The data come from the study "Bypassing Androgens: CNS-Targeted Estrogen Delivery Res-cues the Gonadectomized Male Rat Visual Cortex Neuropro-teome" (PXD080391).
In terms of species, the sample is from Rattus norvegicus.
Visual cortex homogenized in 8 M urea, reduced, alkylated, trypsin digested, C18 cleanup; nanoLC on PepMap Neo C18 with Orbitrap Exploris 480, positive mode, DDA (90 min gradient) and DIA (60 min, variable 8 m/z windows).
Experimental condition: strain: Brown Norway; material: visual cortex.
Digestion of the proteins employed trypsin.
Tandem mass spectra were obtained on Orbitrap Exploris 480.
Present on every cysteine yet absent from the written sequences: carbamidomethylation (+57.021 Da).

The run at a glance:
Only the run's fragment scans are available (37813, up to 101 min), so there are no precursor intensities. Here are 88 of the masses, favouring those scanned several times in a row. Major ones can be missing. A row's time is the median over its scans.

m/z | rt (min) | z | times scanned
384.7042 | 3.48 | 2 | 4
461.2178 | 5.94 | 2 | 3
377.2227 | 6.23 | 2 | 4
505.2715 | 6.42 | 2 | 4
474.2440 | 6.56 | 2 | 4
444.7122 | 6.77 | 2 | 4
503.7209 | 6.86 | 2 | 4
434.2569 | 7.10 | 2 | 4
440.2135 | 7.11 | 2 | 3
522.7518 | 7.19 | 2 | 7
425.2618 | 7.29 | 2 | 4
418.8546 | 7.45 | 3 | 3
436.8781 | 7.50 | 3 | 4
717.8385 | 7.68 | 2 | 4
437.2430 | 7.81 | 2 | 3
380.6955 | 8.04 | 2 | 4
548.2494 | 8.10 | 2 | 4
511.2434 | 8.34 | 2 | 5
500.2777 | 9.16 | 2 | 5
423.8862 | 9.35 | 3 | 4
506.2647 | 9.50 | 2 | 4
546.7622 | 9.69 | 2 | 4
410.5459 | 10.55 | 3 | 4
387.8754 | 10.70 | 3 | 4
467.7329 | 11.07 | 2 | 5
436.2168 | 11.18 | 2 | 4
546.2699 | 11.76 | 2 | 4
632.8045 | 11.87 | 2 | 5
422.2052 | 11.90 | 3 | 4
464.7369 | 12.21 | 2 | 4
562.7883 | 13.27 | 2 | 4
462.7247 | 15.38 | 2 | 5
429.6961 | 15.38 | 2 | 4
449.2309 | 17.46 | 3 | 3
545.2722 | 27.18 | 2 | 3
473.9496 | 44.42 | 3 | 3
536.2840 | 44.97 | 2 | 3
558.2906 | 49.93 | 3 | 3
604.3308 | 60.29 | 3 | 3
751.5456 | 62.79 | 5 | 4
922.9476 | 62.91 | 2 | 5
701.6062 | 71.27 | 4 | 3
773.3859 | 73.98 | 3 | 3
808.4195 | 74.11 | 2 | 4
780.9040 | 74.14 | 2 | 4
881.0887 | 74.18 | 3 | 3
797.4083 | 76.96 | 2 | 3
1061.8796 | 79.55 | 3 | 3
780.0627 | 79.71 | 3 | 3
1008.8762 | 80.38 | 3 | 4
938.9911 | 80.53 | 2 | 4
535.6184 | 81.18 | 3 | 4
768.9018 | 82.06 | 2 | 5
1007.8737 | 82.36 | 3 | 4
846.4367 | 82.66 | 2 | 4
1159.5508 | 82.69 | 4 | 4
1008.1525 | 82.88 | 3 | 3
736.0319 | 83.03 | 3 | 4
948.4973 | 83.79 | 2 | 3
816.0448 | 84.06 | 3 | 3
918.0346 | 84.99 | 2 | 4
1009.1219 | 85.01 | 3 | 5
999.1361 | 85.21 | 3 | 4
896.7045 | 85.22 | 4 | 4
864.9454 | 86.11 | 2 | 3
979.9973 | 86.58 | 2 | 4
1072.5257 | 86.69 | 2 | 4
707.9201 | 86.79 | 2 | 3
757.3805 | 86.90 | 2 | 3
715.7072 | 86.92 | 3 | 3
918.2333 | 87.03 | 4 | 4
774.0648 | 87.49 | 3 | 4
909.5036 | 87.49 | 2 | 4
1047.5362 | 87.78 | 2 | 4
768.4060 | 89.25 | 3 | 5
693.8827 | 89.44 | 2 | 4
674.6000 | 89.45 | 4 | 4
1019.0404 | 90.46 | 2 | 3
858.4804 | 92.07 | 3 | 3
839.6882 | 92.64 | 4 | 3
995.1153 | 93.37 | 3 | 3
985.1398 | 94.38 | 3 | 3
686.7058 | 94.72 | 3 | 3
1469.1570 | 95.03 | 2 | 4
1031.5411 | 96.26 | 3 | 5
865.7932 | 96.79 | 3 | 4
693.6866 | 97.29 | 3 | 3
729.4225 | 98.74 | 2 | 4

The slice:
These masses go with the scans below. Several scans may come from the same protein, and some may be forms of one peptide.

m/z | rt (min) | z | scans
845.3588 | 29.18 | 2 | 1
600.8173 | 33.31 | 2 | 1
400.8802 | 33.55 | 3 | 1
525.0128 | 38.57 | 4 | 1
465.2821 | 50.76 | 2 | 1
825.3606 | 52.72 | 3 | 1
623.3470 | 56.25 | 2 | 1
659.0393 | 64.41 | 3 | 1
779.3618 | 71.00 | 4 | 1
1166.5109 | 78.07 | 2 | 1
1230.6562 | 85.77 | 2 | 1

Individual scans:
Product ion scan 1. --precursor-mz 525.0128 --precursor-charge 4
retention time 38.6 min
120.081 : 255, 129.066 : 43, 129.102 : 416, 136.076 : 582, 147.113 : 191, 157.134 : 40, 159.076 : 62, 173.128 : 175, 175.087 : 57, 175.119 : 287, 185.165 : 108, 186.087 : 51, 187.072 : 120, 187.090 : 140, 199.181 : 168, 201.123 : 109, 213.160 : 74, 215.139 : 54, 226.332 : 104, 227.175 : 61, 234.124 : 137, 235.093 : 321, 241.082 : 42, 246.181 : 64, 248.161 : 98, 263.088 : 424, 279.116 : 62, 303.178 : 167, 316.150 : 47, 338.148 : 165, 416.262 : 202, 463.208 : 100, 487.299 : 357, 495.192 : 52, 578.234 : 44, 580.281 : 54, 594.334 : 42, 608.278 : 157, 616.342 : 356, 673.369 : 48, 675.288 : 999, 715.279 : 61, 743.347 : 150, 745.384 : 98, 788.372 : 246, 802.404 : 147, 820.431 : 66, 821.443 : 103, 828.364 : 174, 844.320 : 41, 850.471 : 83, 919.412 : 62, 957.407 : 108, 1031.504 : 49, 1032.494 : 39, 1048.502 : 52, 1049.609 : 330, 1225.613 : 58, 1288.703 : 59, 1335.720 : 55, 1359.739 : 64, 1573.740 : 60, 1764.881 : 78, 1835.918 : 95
Call: NFASRPYTFHAHGVTYTK
Match confidence: 0.60
Annotation: 120.08 = immonium F | 129.10 = y(1)-H2O | 136.08 = immonium Y | 147.11 = y(1) | 234.12 = a(2) | 248.16 = y(2) | 1764.88 = y(15) | 1835.92 = y(16)
Probably co-isolated: IGGHGGEYGEEALQR, charge 3, m/z 524.92; its peaks: 175.12 = y(1) | 303.18 = y(2) | 416.26 = y(3) | 487.30 = y(4) | 608.28 = b(7) | 616.34 = y(5) | 745.38 = y(6) | 802.40 = y(7) | 828.36 = b(9) | 957.41 = b(10)

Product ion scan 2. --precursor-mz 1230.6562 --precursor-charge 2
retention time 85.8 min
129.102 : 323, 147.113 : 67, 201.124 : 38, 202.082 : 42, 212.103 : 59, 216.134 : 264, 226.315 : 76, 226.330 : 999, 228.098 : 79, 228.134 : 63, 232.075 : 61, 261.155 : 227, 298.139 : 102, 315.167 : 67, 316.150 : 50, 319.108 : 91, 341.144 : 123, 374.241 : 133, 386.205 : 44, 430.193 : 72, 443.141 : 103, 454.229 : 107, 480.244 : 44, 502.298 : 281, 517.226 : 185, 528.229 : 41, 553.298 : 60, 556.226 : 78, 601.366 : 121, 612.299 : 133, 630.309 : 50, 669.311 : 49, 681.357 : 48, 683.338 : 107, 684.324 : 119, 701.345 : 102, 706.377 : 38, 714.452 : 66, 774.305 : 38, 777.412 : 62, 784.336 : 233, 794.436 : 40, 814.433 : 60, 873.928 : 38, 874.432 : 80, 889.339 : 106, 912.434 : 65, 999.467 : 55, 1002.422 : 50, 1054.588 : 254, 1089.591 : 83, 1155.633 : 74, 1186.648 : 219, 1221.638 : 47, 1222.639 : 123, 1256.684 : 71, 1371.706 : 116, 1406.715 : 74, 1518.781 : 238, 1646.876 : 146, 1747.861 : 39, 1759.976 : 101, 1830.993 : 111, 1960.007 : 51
Call: DSLNSIALKFDTTPNELVQLNK
Match confidence: 0.99
Annotation: 129.10 = y(1)-H2O | 147.11 = y(1) | 201.12 = SL internal | 202.08 = NS internal | 212.10 = PN internal | 228.13 = LN internal | 261.16 = y(2) | 298.14 = b(3)-H2O | 315.17 = SLN internal | 316.15 = b(3) | 341.14 = PNE internal | 374.24 = y(3) | 386.21 = NSIA internal | 430.19 = b(4) | 454.23 = PNEL internal | 502.30 = y(4) | 517.23 = b(5) | 553.30 = PNELV internal | 601.37 = y(5) | 612.30 = b(6)-H2O | 630.31 = b(6) | 681.36 = PNELVQ internal | 683.34 = b(7)-H2O | 684.32 = b(7)-NH3 | 701.35 = b(7) | 714.45 = y(6) | 814.43 = b(8) | 873.93 = b(16)²⁺ | 1054.59 = y(9) | 1089.59 = b(10) | 1155.63 = y(10) | 1221.64 = precursor-H2O²⁺ | 1256.68 = y(11) | 1371.71 = y(12) | 1406.72 = b(13) | 1518.78 = y(13) | 1646.88 = y(14) | 1830.99 = y(16)

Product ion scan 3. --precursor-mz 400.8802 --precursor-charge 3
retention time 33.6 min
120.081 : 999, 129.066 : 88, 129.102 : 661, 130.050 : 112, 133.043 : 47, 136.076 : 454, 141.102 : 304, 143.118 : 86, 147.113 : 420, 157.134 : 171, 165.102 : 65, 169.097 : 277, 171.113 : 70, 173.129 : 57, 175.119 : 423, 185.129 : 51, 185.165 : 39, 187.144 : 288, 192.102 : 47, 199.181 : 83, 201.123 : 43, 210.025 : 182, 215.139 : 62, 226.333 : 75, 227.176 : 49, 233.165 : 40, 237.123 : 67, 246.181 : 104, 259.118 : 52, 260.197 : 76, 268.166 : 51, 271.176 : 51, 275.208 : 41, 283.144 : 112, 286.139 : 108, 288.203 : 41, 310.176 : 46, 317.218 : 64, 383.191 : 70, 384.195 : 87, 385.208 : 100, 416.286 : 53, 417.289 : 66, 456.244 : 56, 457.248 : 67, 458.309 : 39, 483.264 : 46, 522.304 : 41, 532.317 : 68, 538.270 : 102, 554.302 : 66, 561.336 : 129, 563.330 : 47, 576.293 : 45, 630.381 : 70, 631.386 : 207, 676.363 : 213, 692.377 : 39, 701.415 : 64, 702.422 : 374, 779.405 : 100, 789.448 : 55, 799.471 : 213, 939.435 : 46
Call: FYTIDTGQKK
Match confidence: 0.99
Annotation: 120.08 = immonium F | 129.10 = y(1)-H2O | 136.08 = immonium Y | 147.11 = y(1) | 275.21 = y(2) | 283.14 = a(2) | 384.20 = a(3) | 561.34 = y(5) | 676.36 = y(6) | 789.45 = y(7)

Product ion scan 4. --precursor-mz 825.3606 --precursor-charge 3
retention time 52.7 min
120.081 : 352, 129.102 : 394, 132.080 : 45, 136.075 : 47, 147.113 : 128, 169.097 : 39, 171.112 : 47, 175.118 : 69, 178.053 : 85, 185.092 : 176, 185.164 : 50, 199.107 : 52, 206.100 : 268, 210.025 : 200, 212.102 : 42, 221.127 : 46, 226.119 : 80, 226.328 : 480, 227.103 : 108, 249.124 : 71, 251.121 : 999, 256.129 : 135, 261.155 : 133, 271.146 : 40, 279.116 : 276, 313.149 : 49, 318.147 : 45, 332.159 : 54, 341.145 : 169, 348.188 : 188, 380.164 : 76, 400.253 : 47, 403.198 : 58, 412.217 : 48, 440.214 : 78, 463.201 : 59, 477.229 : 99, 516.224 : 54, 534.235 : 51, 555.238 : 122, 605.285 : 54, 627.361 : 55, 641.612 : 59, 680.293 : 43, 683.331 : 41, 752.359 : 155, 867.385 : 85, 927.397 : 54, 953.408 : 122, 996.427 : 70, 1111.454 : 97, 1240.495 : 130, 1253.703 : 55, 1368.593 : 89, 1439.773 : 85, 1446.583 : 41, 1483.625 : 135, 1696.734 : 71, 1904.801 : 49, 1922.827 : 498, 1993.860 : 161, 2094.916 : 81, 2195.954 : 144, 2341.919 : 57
Call: MFTTAPENVDKEDEDFQESNK
Match confidence: 0.99
Annotation: 120.08 = immonium F | 129.10 = y(1)-H2O | 147.11 = y(1) | 169.10 = AP internal | 199.11 = PE-CO internal | 221.13 = FT-CO internal | 227.10 = PE internal | 249.12 = FT internal | 251.12 = a(2) | 261.16 = y(2) | 279.12 = b(2) | 341.15 = PEN internal | 348.19 = y(3) | 380.16 = b(3) | 440.21 = PENV internal | 463.20 = b(4)-H2O | 477.23 = y(4) | 534.24 = b(5)-H2O | 555.24 = PENVD internal | 605.29 = y(5) | 683.33 = PENVDK internal | 752.36 = y(6) | 867.39 = y(7) | 953.41 = y(16)-NH3²⁺ | 996.43 = y(8) | 1111.45 = y(9) | 1240.50 = y(10) | 1368.59 = y(11) | 1483.63 = y(12) | 1696.73 = y(14) | 1904.80 = y(16)-H2O | 1922.83 = y(16) | 1993.86 = y(17) | 2094.92 = y(18) | 2195.95 = y(19)

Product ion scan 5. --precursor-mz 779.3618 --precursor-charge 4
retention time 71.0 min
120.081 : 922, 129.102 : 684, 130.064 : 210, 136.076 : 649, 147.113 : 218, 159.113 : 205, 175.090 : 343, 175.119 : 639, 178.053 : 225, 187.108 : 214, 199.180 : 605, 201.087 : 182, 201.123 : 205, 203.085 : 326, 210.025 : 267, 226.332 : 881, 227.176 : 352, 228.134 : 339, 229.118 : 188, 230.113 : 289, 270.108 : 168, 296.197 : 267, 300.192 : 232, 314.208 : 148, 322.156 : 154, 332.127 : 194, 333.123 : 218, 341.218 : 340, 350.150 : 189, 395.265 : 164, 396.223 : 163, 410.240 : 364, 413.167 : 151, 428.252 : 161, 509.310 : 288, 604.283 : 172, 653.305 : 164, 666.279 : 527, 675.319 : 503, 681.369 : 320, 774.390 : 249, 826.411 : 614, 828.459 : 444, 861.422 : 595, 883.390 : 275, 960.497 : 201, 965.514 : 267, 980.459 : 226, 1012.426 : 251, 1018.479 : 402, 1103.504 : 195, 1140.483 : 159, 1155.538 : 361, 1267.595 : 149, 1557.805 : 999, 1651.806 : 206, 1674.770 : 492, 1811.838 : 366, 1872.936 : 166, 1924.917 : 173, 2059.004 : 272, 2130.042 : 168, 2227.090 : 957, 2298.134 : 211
Call: MAESGPDEAPAGEAAAREWEVVSVAEYHR
Match confidence: 0.90
Annotation: 136.08 = immonium Y | 175.09 = a(2) | 175.12 = y(1) | 203.09 = b(2) | 270.11 = GPD internal | 332.13 = b(3) | 413.17 = PDEA internal | 604.28 = y(4) | 675.32 = y(5) | 774.39 = y(6) | 861.42 = y(7) | 960.50 = y(8) | 1872.94 = y(16) | 2059.00 = y(18) | 2130.04 = y(19) | 2227.09 = y(20) | 2298.13 = y(21)

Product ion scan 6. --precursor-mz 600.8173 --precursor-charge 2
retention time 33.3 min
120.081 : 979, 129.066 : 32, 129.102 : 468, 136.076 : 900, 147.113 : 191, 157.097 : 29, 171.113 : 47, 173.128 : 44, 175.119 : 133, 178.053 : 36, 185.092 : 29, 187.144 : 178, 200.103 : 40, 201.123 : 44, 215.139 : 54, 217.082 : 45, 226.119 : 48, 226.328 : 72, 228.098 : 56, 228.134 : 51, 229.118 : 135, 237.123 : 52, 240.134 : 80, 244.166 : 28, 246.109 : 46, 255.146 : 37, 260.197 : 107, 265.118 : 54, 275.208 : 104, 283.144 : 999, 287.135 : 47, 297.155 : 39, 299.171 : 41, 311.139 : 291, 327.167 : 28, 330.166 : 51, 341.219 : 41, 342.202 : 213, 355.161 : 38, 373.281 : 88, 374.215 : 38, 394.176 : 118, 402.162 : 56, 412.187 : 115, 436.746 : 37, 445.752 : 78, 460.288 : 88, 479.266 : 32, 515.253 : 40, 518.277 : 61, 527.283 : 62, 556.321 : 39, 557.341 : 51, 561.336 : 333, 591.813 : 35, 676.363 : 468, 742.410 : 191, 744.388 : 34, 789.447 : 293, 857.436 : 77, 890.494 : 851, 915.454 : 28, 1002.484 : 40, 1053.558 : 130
Same neutral mass as scan 3, at another charge and at about the same time. The peaks in common include that scan's y(1), y(2), y(5), y(6) and y(7).
Call: FYTIDTGQKK
Match confidence: 0.99
Annotation: 120.08 = immonium F | 129.10 = y(1)-H2O | 136.08 = immonium Y | 147.11 = y(1) | 187.14 = TI-CO internal | 201.12 = ID-CO internal | 215.14 = TI internal | 217.08 = DT internal | 229.12 = ID internal | 237.12 = YT-CO internal | 265.12 = YT internal | 275.21 = y(2) | 283.14 = a(2) | 287.14 = TGQ internal | 311.14 = b(2) | 330.17 = TID internal | 394.18 = b(3)-H2O | 402.16 = DTGQ internal | 412.19 = b(3) | 436.75 = y(8)-H2O²⁺ | 445.75 = y(8)²⁺ | 460.29 = y(4) | 518.28 = y(9)-H2O²⁺ | 527.28 = y(9)²⁺ | 561.34 = y(5) | 591.81 = precursor-H2O²⁺ | 676.36 = y(6) | 789.45 = y(7) | 890.49 = y(8) | 1053.56 = y(9)

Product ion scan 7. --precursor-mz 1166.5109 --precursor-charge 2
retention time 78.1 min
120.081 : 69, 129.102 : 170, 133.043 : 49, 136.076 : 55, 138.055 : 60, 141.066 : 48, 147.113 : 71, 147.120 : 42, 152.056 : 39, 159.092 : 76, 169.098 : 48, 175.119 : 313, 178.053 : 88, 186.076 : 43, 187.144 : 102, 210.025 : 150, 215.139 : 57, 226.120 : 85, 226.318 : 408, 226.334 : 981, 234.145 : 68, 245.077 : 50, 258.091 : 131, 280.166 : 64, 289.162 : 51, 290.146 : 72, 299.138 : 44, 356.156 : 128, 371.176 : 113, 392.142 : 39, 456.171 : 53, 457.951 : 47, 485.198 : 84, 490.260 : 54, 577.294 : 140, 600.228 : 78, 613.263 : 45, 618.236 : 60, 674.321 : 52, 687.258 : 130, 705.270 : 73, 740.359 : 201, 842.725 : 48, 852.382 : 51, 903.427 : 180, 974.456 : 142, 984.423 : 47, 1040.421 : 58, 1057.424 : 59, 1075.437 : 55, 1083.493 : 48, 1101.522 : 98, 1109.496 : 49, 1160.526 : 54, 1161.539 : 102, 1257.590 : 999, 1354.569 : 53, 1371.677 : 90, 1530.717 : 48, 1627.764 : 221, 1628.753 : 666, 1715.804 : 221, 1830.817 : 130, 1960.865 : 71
Call: SGAGTEDSPCIPWAYYSTVDR
Match confidence: 0.99
Annotation: 133.04 = immonium C(cam) | 136.08 = immonium Y | 159.09 = immonium W | 175.12 = y(1) | 290.15 = y(2) | 356.16 = b(5)-H2O | 371.18 = PCI internal | 485.20 = b(6)-H2O | 490.26 = y(4) | 577.29 = y(5) | 600.23 = b(7)-H2O | 618.24 = b(7) | 687.26 = b(8)-H2O | 705.27 = b(8) | 740.36 = y(6) | 903.43 = y(7) | 974.46 = y(8) | 1057.42 = b(11)-H2O | 1075.44 = b(11) | 1160.53 = y(9) | 1257.59 = y(10) | 1530.72 = y(12) | 1627.76 = y(13)

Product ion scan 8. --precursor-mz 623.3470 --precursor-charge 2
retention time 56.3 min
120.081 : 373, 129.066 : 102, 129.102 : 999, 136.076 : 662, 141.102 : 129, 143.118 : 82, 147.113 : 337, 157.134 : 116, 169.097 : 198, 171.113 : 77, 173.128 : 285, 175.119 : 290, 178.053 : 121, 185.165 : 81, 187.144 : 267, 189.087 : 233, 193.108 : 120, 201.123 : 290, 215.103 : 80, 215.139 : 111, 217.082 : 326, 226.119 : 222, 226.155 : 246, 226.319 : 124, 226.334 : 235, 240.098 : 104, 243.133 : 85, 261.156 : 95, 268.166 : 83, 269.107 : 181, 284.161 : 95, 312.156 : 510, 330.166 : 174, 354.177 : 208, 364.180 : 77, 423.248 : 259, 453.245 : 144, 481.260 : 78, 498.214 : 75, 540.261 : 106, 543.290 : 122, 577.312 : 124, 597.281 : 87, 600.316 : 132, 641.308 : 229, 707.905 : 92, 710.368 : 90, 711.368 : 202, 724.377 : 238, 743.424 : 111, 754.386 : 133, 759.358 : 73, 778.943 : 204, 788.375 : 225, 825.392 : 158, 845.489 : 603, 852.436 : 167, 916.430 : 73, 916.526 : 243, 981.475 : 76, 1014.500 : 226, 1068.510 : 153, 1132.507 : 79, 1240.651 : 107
Call: DTIAPQQVFVK
Match confidence: 0.99
Annotation: 120.08 = immonium F | 129.10 = y(1)-H2O | 147.11 = y(1) | 189.09 = a(2) | 217.08 = b(2) | 312.16 = b(3)-H2O | 330.17 = b(3) | 354.18 = PQQ internal | 423.25 = y(7)²⁺ | 453.25 = PQQV internal | 600.32 = PQQVF internal | 845.49 = y(7) | 916.53 = y(8)

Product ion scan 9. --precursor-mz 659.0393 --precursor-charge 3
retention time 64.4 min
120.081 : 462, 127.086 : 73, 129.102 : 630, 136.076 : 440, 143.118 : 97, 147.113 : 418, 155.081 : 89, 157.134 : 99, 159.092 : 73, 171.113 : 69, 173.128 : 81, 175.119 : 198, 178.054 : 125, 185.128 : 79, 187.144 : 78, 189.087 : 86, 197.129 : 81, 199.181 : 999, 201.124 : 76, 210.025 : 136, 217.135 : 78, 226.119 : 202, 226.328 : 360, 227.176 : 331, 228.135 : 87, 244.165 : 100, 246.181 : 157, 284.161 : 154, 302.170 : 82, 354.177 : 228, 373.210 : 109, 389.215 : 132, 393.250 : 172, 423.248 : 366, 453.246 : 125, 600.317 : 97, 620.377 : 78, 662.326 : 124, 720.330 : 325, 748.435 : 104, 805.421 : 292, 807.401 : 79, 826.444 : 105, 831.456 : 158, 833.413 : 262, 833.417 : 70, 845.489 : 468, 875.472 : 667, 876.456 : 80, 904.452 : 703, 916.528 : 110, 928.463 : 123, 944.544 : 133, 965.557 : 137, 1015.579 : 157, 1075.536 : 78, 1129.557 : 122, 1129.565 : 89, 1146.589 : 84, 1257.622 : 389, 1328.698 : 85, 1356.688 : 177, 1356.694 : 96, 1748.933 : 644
Against scan 8, the neutral mass is about 729.42 Da heavier. The peaks in common include scan 8's y(1), y(7), y(7)²⁺ and y(8).
Call: ILPSYRDTIAPQQVFVK
Match confidence: 0.99
Annotation: 120.08 = immonium F | 129.10 = y(1)-H2O | 136.08 = immonium Y | 147.11 = y(1) | 197.13 = y(3)²⁺ | 199.18 = a(2) | 227.18 = b(2) | 246.18 = y(2) | 354.18 = PQQ internal | 393.25 = y(3) | 423.25 = y(7)²⁺ | 453.25 = PQQV internal | 600.32 = PQQVF internal | 620.38 = y(5) | 720.33 = PSYRDT internal | 748.44 = y(6) | 826.44 = y(14)²⁺ | 845.49 = y(7) | 916.53 = y(8) | 1748.93 = y(15)

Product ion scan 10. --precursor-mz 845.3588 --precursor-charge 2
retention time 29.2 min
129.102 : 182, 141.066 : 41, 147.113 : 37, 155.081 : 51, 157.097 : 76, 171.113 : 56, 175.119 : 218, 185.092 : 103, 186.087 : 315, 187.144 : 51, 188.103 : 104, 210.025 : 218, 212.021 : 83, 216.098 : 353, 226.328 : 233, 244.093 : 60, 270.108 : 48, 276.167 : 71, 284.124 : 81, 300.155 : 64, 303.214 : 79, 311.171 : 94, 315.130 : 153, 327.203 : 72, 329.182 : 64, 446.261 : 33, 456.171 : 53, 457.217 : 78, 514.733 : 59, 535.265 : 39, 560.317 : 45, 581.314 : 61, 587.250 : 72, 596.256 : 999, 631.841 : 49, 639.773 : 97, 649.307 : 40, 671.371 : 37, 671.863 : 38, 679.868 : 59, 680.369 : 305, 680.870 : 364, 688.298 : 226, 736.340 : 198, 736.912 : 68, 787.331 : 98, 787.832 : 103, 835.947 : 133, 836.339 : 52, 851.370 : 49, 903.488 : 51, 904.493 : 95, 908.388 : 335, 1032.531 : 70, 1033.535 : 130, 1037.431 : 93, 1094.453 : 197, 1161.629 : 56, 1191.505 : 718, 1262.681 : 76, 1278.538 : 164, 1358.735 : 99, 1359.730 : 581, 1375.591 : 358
Call: ANEPSPGEGDSNCVTR
Match confidence: 0.99
Annotation: 155.08 = PG internal | 157.10 = PS-CO internal | 175.12 = y(1) | 185.09 = PS internal | 186.09 = b(2) | 244.09 = NE internal | 276.17 = y(2) | 284.12 = PGE internal | 315.13 = b(3) | 456.17 = PGEGD internal | 535.27 = y(4) | 587.25 = y(11)-H2O²⁺ | 639.77 = y(12)²⁺ | 649.31 = y(5) | 688.30 = y(13)²⁺ | 736.34 = y(6) | 851.37 = y(7) | 908.39 = y(8) | 1037.43 = y(9) | 1094.45 = y(10) | 1191.51 = y(11) | 1278.54 = y(12) | 1375.59 = y(13)
Probably co-isolated: NTLPTKETIEQEKR, charge 2, m/z 843.95; its peaks: 216.10 = b(2) | 303.21 = y(2) | 329.18 = b(3) | 560.32 = y(4) | 903.49 = y(7) | 1032.53 = y(8) | 1358.74 = y(11)

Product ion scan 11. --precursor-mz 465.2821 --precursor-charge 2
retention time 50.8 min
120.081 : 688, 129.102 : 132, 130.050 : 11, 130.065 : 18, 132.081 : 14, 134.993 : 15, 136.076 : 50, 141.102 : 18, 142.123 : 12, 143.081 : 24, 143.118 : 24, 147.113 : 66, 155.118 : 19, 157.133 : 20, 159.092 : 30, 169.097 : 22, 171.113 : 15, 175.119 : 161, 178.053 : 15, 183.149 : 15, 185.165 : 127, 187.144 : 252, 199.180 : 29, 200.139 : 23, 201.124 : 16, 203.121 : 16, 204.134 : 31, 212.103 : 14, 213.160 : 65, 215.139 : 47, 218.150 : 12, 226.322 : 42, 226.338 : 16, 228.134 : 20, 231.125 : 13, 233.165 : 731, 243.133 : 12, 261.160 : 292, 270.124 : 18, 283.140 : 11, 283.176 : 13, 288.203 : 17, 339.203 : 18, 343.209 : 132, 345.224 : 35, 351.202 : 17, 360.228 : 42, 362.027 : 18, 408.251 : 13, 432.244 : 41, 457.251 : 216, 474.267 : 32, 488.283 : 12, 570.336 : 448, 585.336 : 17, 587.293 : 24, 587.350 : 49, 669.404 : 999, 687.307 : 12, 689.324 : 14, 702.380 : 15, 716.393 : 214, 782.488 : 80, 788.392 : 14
Call: FIVLNPAR
Match confidence: 0.99
Annotation: 120.08 = immonium F | 141.10 = PA-CO internal | 169.10 = PA internal | 175.12 = y(1) | 185.17 = IV-CO internal | 200.14 = LN-CO internal | 212.10 = NP internal | 213.16 = IV internal | 228.13 = LN internal | 233.17 = a(2) | 261.16 = b(2) | 283.14 = NPA internal | 343.21 = y(3) | 360.23 = b(3) | 457.25 = y(4) | 570.34 = y(5) | 587.35 = b(5) | 669.40 = y(6) | 782.49 = y(7)

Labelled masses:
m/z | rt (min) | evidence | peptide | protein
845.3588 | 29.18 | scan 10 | ANEPSPGEGDSNCVTR | Cp
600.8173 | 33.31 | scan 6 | FYTIDTGQKK | a variant or close relative of Oxr1
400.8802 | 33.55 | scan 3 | FYTIDTGQKK | a variant or close relative of Oxr1
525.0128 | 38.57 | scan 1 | NFASRPYTFHAHGVTYTK (uncertain) | Cp, if the peptide is right
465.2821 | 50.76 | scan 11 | FIVLNPAR | Pals2
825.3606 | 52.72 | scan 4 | MFTTAPENVDKEDEDFQESNK | Cp
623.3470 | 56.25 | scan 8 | DTIAPQQVFVK | Pals2
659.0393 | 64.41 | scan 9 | ILPSYRDTIAPQQVFVK | Pals2
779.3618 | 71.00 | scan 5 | MAESGPDEAPAGEAAAREWEVVSVAEYHR | a variant or close relative of Oxr1
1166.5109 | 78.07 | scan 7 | SGAGTEDSPCIPWAYYSTVDR | Cp
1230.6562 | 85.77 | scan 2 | DSLNSIALKFDTTPNELVQLNK | Oxr1

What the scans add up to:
- Scans 2, 3, 5 and 6: 3 peptides of Oxidation resistance protein 1 (Oxr1, Q4V8B0) or of its close relatives.
- Scans 4, 7 and 10: 3 peptides of Ceruloplasmin (Cp, P13635). These scans cover residues 161-176, 593-613 and 859-879 of its 1059 residues. Scan 1 may belong here too.
- Scans 8, 9 and 11: 3 peptides of Protein associated with LIN7 2, MAGUK p55 family member (Pals2, B5DFE0). These scans cover residues 231-247 and 384-391 of its 566 residues.